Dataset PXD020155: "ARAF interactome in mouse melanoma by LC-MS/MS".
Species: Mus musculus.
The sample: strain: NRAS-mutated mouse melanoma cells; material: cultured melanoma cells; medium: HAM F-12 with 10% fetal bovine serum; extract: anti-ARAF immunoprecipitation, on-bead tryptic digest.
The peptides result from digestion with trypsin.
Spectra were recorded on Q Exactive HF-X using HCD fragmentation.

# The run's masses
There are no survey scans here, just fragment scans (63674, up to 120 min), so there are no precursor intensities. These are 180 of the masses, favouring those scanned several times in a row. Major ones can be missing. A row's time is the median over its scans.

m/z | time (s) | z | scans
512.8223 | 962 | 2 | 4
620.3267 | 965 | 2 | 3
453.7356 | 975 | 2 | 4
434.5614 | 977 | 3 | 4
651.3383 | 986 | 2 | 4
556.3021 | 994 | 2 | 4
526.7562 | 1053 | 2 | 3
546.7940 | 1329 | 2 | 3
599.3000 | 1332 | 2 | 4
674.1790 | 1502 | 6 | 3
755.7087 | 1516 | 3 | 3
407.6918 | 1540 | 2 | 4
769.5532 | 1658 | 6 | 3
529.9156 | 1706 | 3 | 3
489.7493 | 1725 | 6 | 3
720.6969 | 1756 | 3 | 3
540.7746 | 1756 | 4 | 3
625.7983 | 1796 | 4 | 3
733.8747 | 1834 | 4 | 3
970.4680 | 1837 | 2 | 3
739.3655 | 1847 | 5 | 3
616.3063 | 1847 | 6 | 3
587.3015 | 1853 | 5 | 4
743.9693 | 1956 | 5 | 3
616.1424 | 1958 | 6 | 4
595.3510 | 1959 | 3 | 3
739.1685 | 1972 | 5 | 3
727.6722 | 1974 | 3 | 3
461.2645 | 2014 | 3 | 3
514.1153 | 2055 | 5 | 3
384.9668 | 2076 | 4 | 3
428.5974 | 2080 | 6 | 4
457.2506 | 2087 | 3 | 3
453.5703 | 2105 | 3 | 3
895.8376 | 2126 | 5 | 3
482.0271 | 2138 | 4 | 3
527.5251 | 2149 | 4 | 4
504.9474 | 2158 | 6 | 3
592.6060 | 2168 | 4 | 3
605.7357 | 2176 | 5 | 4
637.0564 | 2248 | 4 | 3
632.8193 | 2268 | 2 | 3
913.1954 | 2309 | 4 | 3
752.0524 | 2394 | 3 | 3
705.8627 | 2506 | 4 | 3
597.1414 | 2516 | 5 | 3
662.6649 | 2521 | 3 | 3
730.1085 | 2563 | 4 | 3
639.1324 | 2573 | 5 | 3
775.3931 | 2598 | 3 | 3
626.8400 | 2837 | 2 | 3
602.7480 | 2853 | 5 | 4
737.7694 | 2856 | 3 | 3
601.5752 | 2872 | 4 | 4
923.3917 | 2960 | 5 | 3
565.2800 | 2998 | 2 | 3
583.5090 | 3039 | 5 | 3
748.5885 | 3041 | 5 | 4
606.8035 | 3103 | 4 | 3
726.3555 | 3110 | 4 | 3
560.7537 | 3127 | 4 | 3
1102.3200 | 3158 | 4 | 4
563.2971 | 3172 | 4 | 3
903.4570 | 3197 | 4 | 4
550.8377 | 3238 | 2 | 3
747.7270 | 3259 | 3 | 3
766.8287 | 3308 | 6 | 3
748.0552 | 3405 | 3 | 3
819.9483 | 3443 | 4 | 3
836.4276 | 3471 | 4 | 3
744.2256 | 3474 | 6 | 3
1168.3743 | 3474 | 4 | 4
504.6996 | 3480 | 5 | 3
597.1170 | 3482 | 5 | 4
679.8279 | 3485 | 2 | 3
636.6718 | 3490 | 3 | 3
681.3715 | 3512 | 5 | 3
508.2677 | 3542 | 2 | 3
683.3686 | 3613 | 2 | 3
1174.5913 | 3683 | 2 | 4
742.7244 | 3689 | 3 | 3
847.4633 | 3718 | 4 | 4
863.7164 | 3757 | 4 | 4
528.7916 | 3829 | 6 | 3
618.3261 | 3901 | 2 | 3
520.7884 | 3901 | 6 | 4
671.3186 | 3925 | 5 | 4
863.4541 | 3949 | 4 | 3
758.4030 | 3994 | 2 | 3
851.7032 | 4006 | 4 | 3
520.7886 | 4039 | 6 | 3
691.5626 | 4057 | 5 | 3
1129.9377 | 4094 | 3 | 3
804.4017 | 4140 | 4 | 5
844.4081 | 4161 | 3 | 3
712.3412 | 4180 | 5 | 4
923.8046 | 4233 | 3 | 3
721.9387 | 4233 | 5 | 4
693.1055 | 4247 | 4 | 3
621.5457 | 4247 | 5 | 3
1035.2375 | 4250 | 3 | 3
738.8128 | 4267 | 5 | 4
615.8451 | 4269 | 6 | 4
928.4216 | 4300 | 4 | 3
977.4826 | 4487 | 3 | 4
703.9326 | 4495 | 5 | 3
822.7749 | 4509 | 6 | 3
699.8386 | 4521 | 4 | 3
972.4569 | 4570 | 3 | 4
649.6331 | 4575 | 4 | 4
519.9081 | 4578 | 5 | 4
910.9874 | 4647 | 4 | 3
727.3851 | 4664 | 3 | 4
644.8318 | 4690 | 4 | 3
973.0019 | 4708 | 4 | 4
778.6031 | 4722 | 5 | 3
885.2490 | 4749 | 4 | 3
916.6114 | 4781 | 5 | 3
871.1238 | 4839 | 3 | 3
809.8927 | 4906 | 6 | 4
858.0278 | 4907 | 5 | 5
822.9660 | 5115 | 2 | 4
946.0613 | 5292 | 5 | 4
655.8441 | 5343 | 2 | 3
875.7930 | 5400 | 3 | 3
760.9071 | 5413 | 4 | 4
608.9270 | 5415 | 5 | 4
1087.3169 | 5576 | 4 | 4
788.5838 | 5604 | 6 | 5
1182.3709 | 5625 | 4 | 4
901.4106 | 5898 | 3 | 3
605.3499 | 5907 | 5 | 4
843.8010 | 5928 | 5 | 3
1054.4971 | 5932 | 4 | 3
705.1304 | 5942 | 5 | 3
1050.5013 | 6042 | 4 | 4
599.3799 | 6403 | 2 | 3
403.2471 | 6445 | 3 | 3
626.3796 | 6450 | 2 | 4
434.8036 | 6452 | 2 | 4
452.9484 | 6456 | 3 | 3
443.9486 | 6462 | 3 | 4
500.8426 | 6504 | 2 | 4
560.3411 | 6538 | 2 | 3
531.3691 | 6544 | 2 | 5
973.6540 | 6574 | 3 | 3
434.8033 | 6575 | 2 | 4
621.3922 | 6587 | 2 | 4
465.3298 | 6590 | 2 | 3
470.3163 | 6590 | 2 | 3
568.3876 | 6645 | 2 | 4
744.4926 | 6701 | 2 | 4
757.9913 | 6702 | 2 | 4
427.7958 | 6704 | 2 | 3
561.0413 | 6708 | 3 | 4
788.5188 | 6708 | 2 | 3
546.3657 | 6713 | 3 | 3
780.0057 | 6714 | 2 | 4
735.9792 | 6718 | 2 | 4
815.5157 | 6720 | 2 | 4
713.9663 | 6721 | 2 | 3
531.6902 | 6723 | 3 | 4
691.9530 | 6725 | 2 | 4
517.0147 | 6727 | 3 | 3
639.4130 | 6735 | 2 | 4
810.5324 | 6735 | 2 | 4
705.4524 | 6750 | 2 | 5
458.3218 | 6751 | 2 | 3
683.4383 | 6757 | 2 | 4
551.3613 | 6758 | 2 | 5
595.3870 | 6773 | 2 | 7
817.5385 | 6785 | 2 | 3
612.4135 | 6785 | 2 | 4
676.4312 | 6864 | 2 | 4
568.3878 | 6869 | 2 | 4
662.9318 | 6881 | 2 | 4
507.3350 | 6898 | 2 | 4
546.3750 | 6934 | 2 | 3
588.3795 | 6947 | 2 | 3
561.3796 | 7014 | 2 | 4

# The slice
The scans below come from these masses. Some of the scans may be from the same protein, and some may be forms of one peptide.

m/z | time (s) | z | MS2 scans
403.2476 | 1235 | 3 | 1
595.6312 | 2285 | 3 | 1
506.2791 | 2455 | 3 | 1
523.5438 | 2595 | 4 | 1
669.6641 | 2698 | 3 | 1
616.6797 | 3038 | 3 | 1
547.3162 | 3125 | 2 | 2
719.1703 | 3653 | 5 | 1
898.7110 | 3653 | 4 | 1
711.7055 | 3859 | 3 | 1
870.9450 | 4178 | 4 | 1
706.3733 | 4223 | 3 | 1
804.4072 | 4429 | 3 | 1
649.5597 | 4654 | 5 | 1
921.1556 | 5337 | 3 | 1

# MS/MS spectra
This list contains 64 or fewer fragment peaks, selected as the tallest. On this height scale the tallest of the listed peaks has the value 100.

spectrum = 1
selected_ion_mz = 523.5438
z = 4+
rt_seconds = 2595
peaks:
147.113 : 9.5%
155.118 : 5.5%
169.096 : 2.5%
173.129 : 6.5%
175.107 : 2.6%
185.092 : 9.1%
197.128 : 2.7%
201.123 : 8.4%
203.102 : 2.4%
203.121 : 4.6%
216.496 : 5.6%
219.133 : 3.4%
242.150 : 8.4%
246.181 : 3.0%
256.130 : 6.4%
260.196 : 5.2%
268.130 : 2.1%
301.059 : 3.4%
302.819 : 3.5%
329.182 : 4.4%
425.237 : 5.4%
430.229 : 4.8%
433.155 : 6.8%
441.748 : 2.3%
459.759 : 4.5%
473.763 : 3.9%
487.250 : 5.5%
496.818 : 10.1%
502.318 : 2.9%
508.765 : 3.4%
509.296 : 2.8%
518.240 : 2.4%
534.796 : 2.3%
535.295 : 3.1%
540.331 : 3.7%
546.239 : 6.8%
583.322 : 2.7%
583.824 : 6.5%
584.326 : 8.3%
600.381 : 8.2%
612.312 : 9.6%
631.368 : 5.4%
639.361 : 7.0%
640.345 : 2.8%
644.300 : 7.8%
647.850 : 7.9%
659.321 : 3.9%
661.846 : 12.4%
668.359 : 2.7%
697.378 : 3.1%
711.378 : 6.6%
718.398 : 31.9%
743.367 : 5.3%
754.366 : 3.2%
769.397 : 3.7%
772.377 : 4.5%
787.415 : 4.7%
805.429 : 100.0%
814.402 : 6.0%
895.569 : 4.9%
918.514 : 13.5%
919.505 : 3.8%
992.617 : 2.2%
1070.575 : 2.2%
Putative peptide: TGREAEVAPTSPPVVPLKSR (prob. 90%)
Source protein: KAT8 regulatory NSL complex subunit 1 (Kansl1, Q80TG1)
Fragment assignments:
y9++ 496.818
y10++ 540.331
y5+ 600.381
b6+ 644.300
b7+ 743.367
b8+ 814.402
y8+ 895.569
y9+ 992.617
Probably co-isolated: GAISSEEIIK (2+, m/z 523.79): y1+ 147.113, b3+ 242.150, y2+ 260.196, b4+ 329.182, y4+ 502.318, y5+ 631.368, y6+ 718.398, y7+ 805.429, y8+ 918.514

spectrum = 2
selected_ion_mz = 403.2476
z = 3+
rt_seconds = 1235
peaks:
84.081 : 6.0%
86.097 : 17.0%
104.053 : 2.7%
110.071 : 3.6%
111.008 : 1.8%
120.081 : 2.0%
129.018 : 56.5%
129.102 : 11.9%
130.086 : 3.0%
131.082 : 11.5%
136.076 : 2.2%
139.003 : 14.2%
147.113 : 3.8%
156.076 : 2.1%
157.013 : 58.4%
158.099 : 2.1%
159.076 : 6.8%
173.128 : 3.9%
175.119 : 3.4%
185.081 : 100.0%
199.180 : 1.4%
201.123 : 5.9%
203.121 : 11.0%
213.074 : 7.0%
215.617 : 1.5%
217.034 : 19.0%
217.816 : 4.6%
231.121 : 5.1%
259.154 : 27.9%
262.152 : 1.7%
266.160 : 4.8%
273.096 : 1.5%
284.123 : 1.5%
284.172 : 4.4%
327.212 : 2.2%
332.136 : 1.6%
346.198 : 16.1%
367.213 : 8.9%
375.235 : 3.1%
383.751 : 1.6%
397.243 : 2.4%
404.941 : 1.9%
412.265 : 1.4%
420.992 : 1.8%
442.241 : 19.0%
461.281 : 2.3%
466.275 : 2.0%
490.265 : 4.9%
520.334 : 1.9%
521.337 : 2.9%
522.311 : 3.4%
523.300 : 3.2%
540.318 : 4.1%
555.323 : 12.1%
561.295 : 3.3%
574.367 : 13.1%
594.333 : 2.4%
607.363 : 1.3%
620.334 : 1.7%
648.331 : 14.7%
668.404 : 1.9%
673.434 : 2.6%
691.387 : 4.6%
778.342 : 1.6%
Putative peptide: RAVDLIQKHK (prob. 99%)
Source protein: Flap endonuclease 1 (Fen1, P39749)
Fragment assignments:
Imm-K-NH3 84.081
Imm-L/I 86.097
Imm-H 110.071
y1-H2O+ 129.102
y1-NH3+ 130.086
y1+ 147.113
y4-NH3++ 262.152
y2-H2O+ 266.160
y2+ 284.172
b3+ 327.212
y6-NH3++ 375.235
y6++ 383.751
precursor-H2O+++ 397.243
y3+ 412.265
b4+ 442.241
b9-H2O++ 522.311
y4-NH3+ 523.300
y4+ 540.318
b5+ 555.323
b6+ 668.404

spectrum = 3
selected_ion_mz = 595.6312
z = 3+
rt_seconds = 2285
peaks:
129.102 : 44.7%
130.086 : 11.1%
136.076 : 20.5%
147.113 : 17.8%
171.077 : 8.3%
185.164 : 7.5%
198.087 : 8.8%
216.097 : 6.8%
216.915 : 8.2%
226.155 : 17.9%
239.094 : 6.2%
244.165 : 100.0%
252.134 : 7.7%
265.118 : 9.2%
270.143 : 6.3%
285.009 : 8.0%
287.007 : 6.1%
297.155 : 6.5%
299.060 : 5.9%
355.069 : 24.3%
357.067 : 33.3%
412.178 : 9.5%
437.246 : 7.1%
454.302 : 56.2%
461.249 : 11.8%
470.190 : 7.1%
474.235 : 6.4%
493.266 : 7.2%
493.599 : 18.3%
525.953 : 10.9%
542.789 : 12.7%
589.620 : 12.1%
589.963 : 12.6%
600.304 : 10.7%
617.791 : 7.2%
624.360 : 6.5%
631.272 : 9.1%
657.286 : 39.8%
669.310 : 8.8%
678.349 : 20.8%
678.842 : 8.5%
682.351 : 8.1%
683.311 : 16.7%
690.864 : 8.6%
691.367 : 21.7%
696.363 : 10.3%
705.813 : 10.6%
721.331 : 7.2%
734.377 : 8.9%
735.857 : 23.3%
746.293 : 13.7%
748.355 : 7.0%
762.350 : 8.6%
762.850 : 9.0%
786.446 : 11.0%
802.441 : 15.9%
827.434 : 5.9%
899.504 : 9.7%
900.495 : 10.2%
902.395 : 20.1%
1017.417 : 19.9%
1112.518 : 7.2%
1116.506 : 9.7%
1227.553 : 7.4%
Putative peptide: QSVDGVDSGRGTGDPLPK (prob. 90%)
Source protein: Elongin-A (Eloa, Q8CB77)
Fragment assignments:
y1-H2O+ 129.102
y1-NH3+ 130.086
y1+ 147.113
b2-H2O+ 198.087
b2+ 216.097
y2-H2O+ 226.155
y2+ 244.165
b3-H2O+ 297.155
b4-H2O+ 412.178
y4+ 454.302
b5-NH3+ 470.190
y11++ 542.789
precursor-H2O+++ 589.620
y12++ 600.304
b14-H2O++ 657.286
y14++ 678.349
b15-H2O++ 705.813
y15++ 735.857
b16-H2O++ 762.350
b16-NH3++ 762.850

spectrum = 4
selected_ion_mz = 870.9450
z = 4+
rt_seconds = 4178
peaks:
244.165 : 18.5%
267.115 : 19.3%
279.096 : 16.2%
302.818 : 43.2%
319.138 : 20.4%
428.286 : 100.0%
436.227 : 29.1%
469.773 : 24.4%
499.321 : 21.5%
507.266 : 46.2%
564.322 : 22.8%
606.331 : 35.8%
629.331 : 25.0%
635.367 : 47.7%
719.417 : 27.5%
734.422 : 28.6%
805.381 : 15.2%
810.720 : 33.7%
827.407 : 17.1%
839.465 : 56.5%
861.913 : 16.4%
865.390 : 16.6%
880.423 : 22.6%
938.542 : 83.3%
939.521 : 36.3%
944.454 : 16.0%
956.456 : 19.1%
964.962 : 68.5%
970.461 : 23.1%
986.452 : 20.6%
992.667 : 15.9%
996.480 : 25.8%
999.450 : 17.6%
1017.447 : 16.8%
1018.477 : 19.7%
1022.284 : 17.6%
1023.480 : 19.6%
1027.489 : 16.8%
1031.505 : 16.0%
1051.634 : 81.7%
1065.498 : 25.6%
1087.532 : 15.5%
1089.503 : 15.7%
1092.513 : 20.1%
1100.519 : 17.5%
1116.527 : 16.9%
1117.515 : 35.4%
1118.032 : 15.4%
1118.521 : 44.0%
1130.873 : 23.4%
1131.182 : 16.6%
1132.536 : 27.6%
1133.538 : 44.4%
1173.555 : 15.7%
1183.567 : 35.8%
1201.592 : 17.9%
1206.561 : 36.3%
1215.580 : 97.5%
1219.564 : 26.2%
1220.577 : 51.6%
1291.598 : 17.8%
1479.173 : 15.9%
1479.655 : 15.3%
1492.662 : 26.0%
Putative peptide: unknown

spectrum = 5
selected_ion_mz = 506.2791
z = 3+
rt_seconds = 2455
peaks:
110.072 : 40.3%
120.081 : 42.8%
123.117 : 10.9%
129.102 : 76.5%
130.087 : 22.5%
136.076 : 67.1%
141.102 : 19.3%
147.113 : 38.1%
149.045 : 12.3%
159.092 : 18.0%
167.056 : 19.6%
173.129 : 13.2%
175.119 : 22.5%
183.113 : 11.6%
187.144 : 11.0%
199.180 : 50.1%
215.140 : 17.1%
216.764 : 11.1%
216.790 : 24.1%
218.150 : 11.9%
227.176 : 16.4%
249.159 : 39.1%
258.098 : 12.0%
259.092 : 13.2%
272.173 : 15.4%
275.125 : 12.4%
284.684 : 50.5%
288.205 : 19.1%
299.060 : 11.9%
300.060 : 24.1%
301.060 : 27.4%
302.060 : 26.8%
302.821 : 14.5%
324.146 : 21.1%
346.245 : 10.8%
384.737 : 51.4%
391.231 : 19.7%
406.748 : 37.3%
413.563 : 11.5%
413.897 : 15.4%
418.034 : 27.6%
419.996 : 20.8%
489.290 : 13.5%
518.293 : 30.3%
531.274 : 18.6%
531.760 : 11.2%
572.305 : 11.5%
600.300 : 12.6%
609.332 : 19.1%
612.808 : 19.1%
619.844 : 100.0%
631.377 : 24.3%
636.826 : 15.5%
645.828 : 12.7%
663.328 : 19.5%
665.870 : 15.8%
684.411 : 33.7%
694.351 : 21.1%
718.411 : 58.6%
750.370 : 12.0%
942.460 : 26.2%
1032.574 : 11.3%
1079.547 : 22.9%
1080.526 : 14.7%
Putative peptide: ILEETNVSLGDKAK (prob. 99%)
Source protein: Transport and Golgi organization protein 1 homolog (Mia3, Q8BI84)
Fragment assignments:
y1-H2O+ 129.102
y1-NH3+ 130.087
y1+ 147.113
a2+ 199.180
y2+ 218.150
b2+ 227.176
y3+ 346.245
y5+ 518.293
y11-H2O++ 572.305
y6+ 631.377
y12-H2O++ 636.826
y12++ 645.828
y7+ 718.411
y10+ 1032.574

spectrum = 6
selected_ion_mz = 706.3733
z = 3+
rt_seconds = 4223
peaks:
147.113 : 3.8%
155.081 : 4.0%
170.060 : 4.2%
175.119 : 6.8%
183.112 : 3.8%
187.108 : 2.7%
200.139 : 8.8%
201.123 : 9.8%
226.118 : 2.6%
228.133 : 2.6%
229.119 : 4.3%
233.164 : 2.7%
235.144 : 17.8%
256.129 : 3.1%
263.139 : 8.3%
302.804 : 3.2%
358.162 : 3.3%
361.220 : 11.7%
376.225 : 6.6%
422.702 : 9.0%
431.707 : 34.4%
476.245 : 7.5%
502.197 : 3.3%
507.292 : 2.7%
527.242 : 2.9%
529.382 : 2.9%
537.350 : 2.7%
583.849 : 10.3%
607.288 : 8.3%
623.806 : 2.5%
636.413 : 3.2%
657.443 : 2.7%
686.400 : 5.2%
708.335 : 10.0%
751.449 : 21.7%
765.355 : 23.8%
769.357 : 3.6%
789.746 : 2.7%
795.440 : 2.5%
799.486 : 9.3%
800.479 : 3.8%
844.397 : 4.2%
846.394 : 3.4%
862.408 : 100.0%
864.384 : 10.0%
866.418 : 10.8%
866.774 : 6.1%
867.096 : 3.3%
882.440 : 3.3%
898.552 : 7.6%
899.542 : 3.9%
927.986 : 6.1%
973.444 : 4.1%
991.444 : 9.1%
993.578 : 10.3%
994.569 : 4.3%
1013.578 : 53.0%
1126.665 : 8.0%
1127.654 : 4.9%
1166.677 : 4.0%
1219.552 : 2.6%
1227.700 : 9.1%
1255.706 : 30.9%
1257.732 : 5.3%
Putative peptide: YVPRAVLVDLEPGTMDSVR (prob. 99%)
Source protein: Tubulin beta-4B chain (Tubb4b, P68372) (or a close relative)
Fragment assignments:
PG internal 155.081
y1+ 175.119
SV internal 187.108
DL-CO internal 201.123
DL internal 229.119
a2+ 235.144
PGT internal 256.129
b2+ 263.139
DLE internal 358.162
y3+ 361.220
y8-H2O++ 422.702
y8++ 431.707
y4+ 476.245
PGTMD internal 502.197
b9++ 507.292
PRAVL internal 537.350
y5+ 607.288
b6+ 686.400
y6+ 708.335
y7+ 765.355
b7+ 799.486
y8-H2O+ 844.397
y8+ 862.408
b8+ 898.552
y17++ 927.986
y9-H2O+ 973.444
y9+ 991.444
b9+ 1013.578
b10+ 1126.665
y11+ 1219.552
b11+ 1255.706

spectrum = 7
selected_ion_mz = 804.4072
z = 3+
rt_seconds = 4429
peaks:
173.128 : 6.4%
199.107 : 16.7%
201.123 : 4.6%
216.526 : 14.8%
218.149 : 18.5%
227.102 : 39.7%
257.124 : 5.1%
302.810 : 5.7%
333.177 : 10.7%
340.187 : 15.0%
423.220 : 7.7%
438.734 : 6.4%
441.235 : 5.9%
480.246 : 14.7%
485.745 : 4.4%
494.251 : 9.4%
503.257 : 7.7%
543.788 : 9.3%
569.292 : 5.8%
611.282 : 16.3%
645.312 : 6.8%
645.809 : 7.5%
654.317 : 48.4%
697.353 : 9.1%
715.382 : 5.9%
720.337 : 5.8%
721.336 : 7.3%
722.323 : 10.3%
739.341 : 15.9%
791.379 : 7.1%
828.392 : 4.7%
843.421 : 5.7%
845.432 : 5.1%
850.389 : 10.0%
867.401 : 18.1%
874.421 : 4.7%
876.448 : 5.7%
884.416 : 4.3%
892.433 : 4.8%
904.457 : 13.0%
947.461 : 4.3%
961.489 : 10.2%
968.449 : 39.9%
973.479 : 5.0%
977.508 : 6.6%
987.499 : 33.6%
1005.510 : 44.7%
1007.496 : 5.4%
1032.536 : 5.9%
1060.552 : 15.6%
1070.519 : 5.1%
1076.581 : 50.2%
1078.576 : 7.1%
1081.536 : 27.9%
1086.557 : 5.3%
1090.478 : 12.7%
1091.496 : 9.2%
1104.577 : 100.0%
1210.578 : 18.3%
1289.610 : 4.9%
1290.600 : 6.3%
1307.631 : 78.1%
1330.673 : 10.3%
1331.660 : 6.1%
Putative peptide: GSQQYRALTVPELTQQMFDAK (prob. 99%)
Source protein: Tubulin beta-4B chain (Tubb4b, P68372) (or a close relative)
Fragment assignments:
PE-CO internal 199.107
y2-NH3+ 201.123
y2+ 218.149
PE internal 227.102
QQ internal 257.124
y3+ 333.177
PEL internal 340.187
PELT internal 441.235
y4+ 480.246
b9-H2O++ 494.251
b9++ 503.257
b10-H2O++ 543.788
PELTQ internal 569.292
y5+ 611.282
y11-H2O++ 645.312
y11-NH3++ 645.809
y11++ 654.317
PELTQQ internal 697.353
b6+ 720.337
y6-H2O+ 721.336
y6-NH3+ 722.323
y6+ 739.341
b7+ 791.379
y7+ 867.401
b8+ 904.457
y8+ 968.449
a9+ 977.508
b9-H2O+ 987.499
b9+ 1005.510
a10+ 1076.581
y9+ 1081.536
b10-H2O+ 1086.557
b10+ 1104.577
y10+ 1210.578
y11-H2O+ 1289.610
y11-NH3+ 1290.600
y11+ 1307.631
b12+ 1330.673

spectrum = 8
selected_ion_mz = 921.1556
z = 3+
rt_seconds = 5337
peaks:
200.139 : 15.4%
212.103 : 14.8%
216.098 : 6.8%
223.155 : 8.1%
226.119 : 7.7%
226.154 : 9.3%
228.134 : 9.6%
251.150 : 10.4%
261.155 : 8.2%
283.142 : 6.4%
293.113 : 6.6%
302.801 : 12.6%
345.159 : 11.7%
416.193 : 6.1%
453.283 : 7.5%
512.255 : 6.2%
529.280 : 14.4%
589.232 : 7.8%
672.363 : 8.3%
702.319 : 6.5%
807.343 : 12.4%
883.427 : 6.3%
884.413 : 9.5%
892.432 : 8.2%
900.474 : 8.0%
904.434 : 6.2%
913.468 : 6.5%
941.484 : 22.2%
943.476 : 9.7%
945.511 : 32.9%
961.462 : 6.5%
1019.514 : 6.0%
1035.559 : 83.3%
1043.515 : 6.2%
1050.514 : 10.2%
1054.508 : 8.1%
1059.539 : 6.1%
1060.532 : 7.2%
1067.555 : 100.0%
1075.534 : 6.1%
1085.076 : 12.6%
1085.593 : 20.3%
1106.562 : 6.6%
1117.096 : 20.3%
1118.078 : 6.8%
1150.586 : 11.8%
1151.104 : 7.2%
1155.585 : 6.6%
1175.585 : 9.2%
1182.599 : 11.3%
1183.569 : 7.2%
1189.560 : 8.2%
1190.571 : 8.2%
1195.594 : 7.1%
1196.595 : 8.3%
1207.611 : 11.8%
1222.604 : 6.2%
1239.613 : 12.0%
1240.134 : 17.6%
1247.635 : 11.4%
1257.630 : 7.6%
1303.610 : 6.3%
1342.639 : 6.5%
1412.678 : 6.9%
Putative peptide: LAVNMVPFPRLHFFM(+15.99)PGFAPLTSR (prob. 90%)
Source protein: Tubulin beta-4B chain (Tubb4b, P68372) (or a close relative)
Fragment assignments:
VNM internal 345.159
AVNM internal 416.193
b5-NH3+ 512.255
b5+ 529.280
y9+ 945.511
y18-CH4SO++ 1035.559
b18++ 1059.539
y18++ 1067.555
y10-NH3+ 1075.534
y19++ 1117.096
y20++ 1182.599
y11-NH3+ 1222.604
y11+ 1239.613

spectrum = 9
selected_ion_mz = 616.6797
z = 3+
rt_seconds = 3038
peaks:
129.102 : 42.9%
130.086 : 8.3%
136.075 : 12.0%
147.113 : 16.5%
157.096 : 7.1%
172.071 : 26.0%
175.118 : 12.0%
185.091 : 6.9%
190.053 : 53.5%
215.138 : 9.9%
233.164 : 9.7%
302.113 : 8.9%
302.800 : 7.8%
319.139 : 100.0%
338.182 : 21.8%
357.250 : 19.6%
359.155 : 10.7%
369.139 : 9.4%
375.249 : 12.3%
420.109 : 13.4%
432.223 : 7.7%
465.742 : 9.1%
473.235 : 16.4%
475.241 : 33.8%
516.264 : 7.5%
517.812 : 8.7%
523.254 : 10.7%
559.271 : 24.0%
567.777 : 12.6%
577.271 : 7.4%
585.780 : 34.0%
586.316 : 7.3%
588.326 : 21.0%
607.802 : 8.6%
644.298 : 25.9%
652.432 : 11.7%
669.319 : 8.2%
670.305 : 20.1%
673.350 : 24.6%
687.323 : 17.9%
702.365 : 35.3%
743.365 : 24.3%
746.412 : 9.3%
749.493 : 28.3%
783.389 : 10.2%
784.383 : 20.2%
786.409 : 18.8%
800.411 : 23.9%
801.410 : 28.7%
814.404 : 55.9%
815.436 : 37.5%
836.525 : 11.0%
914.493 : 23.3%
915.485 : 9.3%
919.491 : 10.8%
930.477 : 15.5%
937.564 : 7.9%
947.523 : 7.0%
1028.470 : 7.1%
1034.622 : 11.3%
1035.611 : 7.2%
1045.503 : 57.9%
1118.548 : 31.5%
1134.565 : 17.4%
Compared with scan 1, this peptide measures about 243.13 Da lighter. Shared peaks include scan 1's b6+, b7+ and b8+. Shifted by that mass, divided by the ion's charge: that scan's y5+ to 357.250 (y3+ here), y8+ to 652.432 (y6+ here), y9+ to 749.493 (y7+ here), y9++ to 375.249 (y7++ here).
Putative peptide: TGREAEVAPTSPPVVPLK (prob. 99%)
Source protein: KAT8 regulatory NSL complex subunit 1 (Kansl1, Q80TG1)
Fragment assignments:
y1-H2O+ 129.102
y1-NH3+ 130.086
y1+ 147.113
y3+ 357.250
y7++ 375.249
y10++ 517.812
b6+ 644.298
y6+ 652.432
b7+ 743.365
y7+ 749.493
b16-NH3++ 786.409
b8+ 814.404
y8+ 836.525
y9+ 937.564
y10+ 1034.622

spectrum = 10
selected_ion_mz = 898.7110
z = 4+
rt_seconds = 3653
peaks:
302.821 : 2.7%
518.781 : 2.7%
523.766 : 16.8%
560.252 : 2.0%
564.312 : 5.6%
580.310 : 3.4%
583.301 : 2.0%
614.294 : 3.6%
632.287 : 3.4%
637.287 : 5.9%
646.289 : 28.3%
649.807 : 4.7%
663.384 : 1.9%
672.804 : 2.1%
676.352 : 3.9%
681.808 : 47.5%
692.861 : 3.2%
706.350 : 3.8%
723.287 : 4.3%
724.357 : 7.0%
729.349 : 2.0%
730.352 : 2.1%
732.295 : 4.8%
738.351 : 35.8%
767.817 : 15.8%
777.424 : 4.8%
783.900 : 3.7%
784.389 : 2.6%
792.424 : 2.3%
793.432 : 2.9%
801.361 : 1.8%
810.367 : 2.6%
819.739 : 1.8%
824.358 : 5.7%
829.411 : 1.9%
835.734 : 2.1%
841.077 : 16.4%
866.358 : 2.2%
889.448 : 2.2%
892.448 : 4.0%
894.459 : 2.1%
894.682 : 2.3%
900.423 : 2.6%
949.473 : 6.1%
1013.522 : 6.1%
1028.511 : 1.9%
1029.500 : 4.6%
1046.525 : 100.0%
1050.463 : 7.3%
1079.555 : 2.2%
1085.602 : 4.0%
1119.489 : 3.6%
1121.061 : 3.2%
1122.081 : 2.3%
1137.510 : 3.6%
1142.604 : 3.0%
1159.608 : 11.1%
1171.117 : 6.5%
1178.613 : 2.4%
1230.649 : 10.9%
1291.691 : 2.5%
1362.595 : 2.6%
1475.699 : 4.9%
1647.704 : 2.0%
Putative peptide: TDHGRDKLIESVSQPSENHGILVSNITESLSTK (prob. 60%); alternatively something unlisted (prob. 40%)
Source protein: KAT8 regulatory NSL complex subunit 1 (Kansl1, Q80TG1), if the peptide is right
Fragment assignments:
b9++ 518.781
b10++ 583.301
b12++ 676.352
b14++ 783.900
precursor-NH3++++ 894.459
y19++ 1013.522
y10+ 1079.555
y21++ 1121.061
y11+ 1178.613
y12+ 1291.691

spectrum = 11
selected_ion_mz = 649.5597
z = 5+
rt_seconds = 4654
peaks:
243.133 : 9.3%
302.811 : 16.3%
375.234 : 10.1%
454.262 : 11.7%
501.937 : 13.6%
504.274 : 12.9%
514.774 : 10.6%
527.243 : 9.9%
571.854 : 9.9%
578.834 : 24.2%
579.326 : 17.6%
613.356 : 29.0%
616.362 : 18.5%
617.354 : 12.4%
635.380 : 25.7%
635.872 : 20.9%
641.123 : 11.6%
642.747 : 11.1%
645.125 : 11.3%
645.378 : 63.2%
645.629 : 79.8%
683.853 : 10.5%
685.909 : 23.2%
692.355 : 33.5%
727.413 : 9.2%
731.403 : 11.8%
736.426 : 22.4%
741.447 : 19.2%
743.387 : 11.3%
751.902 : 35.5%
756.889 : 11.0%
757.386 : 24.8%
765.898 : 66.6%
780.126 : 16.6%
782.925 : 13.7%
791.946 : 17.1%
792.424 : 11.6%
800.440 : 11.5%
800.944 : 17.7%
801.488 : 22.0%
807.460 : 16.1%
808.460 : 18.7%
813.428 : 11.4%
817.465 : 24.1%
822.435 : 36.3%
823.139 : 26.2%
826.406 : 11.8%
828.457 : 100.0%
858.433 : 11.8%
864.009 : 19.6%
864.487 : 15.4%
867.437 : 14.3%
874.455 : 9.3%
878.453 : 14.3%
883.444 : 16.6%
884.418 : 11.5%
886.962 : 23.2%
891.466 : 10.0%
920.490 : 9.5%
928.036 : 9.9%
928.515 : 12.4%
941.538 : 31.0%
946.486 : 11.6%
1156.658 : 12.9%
Putative peptide: QVERHLQHQLGGFLETTLSKLPNLESLR (prob. 99%)
Source protein: KAT8 regulatory NSL complex subunit 1 (Kansl1, Q80TG1)
Fragment assignments:
LE internal 243.133
y3+ 375.234
y4+ 504.274
b8++ 514.774
y10++ 578.834
y5+ 617.354
y11++ 635.380
b12-NH3++ 683.853
y12++ 685.909
b12++ 692.355
y13-H2O++ 727.413
y6+ 731.403
y13++ 736.426
b13-H2O++ 756.889
b13-NH3++ 757.386
b13++ 765.898
y14-H2O++ 791.946
y14-NH3++ 792.424
y14++ 800.944
b14-H2O++ 813.428
b14++ 822.435
y7+ 828.457
b7-NH3+ 874.455
b15-NH3++ 878.453
b15++ 886.962
b7+ 891.466
y8+ 941.538
y10+ 1156.658

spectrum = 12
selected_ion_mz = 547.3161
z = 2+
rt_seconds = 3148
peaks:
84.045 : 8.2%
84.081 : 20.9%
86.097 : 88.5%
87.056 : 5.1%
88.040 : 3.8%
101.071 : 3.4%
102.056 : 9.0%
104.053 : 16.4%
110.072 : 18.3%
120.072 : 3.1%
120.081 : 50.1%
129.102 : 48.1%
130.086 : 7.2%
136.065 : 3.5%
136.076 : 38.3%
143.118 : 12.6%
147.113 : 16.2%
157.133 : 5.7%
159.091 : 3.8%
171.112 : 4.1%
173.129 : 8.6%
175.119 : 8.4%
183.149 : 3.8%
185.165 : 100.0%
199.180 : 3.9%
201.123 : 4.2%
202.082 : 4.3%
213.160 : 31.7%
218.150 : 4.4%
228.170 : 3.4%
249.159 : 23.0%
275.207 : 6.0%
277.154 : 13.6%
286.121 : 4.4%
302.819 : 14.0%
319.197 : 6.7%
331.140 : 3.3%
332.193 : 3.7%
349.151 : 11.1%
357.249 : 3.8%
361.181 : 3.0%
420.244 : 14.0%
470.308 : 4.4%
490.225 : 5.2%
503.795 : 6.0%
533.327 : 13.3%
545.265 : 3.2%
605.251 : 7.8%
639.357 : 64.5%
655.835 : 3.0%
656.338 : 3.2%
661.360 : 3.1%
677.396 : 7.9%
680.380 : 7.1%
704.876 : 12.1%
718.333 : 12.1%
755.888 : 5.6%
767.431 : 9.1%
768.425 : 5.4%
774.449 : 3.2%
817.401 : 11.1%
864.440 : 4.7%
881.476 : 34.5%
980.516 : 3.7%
Putative peptide: LVNSFLTTAK (prob. 99%)
Source protein: a variant or close relative of KAT8 regulatory NSL complex subunit 1 (Kansl1, Q80TG1)
Fragment assignments:
Imm-K-NH3 84.081
Imm-L/I 86.097
Imm-N 87.056
Imm-F 120.081
y1-H2O+ 129.102
y1-NH3+ 130.086
y1+ 147.113
a2+ 185.165
y2-NH3+ 201.123
NS internal 202.082
b2+ 213.160
y2+ 218.150
y3+ 319.197
NSF-H2O internal 331.140
y6-NH3++ 332.193
NSF internal 349.151
y4+ 420.244
y5+ 533.327
y7+ 767.431
y8-NH3+ 864.440
y8+ 881.476

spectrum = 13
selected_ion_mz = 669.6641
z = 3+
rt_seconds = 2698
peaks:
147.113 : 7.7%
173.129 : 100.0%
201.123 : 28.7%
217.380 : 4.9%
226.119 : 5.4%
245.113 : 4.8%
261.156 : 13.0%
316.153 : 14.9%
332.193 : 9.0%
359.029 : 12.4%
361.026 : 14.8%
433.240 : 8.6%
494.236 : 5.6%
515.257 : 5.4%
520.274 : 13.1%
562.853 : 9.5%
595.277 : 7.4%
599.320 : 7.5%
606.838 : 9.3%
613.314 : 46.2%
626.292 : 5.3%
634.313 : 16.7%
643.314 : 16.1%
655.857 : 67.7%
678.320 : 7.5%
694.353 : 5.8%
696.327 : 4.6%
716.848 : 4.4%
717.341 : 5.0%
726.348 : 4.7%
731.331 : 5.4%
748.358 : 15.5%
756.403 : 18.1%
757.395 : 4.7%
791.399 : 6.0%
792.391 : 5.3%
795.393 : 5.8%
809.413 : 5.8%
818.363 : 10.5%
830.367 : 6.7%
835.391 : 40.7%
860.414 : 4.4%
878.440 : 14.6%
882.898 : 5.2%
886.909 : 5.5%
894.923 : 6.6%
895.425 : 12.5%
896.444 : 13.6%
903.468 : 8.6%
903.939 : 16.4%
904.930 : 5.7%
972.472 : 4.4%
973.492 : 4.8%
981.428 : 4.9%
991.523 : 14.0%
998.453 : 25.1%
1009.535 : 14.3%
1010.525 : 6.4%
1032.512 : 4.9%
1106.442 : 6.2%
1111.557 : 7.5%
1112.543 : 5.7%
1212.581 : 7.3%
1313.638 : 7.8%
Putative peptide: SLDIQHTTLYSNNSTANK (prob. 99%)
Source protein: KAT8 regulatory NSL complex subunit 1 (Kansl1, Q80TG1)
Fragment assignments:
y1+ 147.113
a2+ 173.129
b2+ 201.123
y2+ 261.156
b3+ 316.153
y3+ 332.193
y4+ 433.240
DIQH internal 494.236
y5+ 520.274
y6+ 634.313
b6+ 694.353
y13-H2O++ 716.848
y13-NH3++ 717.341
y7-NH3+ 731.331
y7+ 748.358
b7+ 795.393
y8-NH3+ 818.363
y8+ 835.391
b8-H2O+ 878.440
y16-H2O++ 894.923
y16-NH3++ 895.425
b8+ 896.444
y16++ 903.939
y9-NH3+ 981.428
b9-H2O+ 991.523
y9+ 998.453
b9+ 1009.535
y11+ 1212.581
y12+ 1313.638
Probably co-isolated: KPMSQEEM(+15.99)EFIQRGGPE (3+, m/z 670.31): y2+ 245.113, y5+ 515.257, y6+ 643.314, y7+ 756.403, b7+ 830.367, y8+ 903.468, y9+ 1032.512, b9+ 1106.442

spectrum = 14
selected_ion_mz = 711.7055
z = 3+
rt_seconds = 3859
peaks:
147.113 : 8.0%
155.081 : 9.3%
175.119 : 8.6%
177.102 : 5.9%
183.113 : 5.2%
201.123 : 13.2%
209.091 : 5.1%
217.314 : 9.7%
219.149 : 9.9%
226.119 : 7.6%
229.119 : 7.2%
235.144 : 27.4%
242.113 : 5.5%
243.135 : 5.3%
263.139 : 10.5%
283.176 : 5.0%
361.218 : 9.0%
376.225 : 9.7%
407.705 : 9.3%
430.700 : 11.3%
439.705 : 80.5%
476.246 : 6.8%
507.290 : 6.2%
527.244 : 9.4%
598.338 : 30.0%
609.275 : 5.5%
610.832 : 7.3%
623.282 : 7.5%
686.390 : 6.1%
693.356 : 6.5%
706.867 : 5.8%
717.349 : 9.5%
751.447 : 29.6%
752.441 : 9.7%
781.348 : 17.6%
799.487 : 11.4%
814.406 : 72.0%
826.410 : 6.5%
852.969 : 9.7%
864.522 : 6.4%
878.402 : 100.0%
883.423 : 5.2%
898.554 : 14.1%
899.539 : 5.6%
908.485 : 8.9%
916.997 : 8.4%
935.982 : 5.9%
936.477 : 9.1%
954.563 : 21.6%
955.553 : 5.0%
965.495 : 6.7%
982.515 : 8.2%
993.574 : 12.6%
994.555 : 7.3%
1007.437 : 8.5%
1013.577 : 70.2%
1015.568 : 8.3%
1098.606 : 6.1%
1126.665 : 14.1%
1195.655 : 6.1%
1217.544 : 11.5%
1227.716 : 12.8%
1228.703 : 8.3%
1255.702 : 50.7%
Compared with scan 6, the neutral mass is about 16.00 Da heavier. Recurring here: that scan's b8+, b9+, b9++, b10+, b11+, y1+, y3+ and y4+. Shifted by that mass, divided by the ion's charge: scan 6's y5+ to 623.282, y7+ to 781.348, y8+ to 878.402, y8++ to 439.705, y9+ to 1007.437.
Putative peptide: YVPRAVLVDLEPGTM(+15.99)DSVR (prob. 99%)
Source protein: Tubulin beta-4B chain (Tubb4b, P68372) (or a close relative)
Fragment assignments:
PG internal 155.081
y1+ 175.119
DL-CO internal 201.123
DL internal 229.119
a2+ 235.144
LE internal 243.135
b2+ 263.139
y3+ 361.218
y8-CH4SO++ 407.705
y8-H2O++ 430.700
y8++ 439.705
y4+ 476.246
b9++ 507.290
y11-H2O++ 609.275
y5+ 623.282
y7-CH4SO+ 717.349
y7+ 781.348
b7+ 799.487
y8-CH4SO+ 814.406
y8+ 878.402
b8+ 898.554
y17++ 935.982
y17++ 13C 936.477
y9+ 1007.437
b9+ 1013.577
b10+ 1126.665
y11-H2O+ 1217.544
a11+ 1227.716
b11+ 1255.702

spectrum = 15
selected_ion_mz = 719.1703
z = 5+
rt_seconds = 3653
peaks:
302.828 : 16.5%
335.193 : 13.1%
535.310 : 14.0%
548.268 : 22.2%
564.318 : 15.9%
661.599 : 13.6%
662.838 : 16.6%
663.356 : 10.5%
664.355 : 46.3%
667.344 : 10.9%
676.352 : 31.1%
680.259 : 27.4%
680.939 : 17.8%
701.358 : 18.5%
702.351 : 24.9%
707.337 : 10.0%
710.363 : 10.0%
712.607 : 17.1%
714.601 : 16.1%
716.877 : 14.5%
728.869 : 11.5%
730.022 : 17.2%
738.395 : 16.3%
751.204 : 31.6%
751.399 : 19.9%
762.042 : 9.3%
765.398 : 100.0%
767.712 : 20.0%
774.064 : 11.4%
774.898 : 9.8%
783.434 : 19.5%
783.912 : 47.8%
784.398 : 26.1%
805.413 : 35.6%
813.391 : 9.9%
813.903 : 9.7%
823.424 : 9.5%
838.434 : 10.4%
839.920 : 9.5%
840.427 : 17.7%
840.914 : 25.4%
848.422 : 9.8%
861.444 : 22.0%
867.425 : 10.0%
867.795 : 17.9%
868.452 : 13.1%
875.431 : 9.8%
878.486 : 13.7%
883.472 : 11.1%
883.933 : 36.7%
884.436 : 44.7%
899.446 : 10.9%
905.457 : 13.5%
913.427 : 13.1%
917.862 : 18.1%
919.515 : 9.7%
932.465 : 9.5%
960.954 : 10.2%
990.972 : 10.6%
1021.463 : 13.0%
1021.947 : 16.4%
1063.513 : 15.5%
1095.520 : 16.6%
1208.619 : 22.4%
Putative peptide: TDHGRDKLIESVSQPSENHGILVSNITESLSTK (prob. 90%)
Source protein: KAT8 regulatory NSL complex subunit 1 (Kansl1, Q80TG1)
Fragment assignments:
y3+ 335.193
y5+ 535.310
y6+ 664.355
b12-H2O++ 667.344
b12++ 676.352
b20+++ 730.022
y7+ 765.398
b21+++ 767.712
b14-H2O++ 774.898
b14++ 783.912
b22+++ 805.413
b15-H2O++ 823.424
b23+++ 838.434
y8-NH3+ 861.444
y8+ 878.486
b25+++ 905.457

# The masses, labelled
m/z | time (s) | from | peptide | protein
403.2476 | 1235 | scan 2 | RAVDLIQKHK | Fen1
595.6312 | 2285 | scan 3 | QSVDGVDSGRGTGDPLPK | Eloa
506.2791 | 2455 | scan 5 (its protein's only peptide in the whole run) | ILEETNVSLGDKAK | Mia3 (rests on one peptide)
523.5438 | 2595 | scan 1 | TGREAEVAPTSPPVVPLKSR | Kansl1
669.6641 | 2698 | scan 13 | SLDIQHTTLYSNNSTANK | Kansl1
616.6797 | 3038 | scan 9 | TGREAEVAPTSPPVVPLK | Kansl1
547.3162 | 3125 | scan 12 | LVNSFLTTAK | a variant or close relative of Kansl1
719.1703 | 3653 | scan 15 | TDHGRDKLIESVSQPSENHGILVSNITESLSTK | Kansl1
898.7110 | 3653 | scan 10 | TDHGRDKLIESVSQPSENHGILVSNITESLSTK (uncertain) | Kansl1, if the peptide is right
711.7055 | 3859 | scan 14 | YVPRAVLVDLEPGTM(+15.99)DSVR | Tubb4b (or a close relative)
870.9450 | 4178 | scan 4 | unassigned | -
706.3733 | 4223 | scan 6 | YVPRAVLVDLEPGTMDSVR | Tubb4b (or a close relative)
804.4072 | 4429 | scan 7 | GSQQYRALTVPELTQQMFDAK | Tubb4b (or a close relative)
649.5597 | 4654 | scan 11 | QVERHLQHQLGGFLETTLSKLPNLESLR | Kansl1
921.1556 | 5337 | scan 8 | LAVNMVPFPRLHFFM(+15.99)PGFAPLTSR | Tubb4b (or a close relative)

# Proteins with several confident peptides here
- Scans 1, 9, 11, 12, 13 and 15: 6 peptides of KAT8 regulatory NSL complex subunit 1 (Kansl1, Q80TG1) or of its close relatives. Scan 10 may belong here too.
- Scans 6, 7, 8 and 14: 3 peptides of Tubulin beta-4B chain (Tubb4b, P68372). These scans cover residues 59-77 and 253-297 of its 445 residues. Each could also come from a close relative.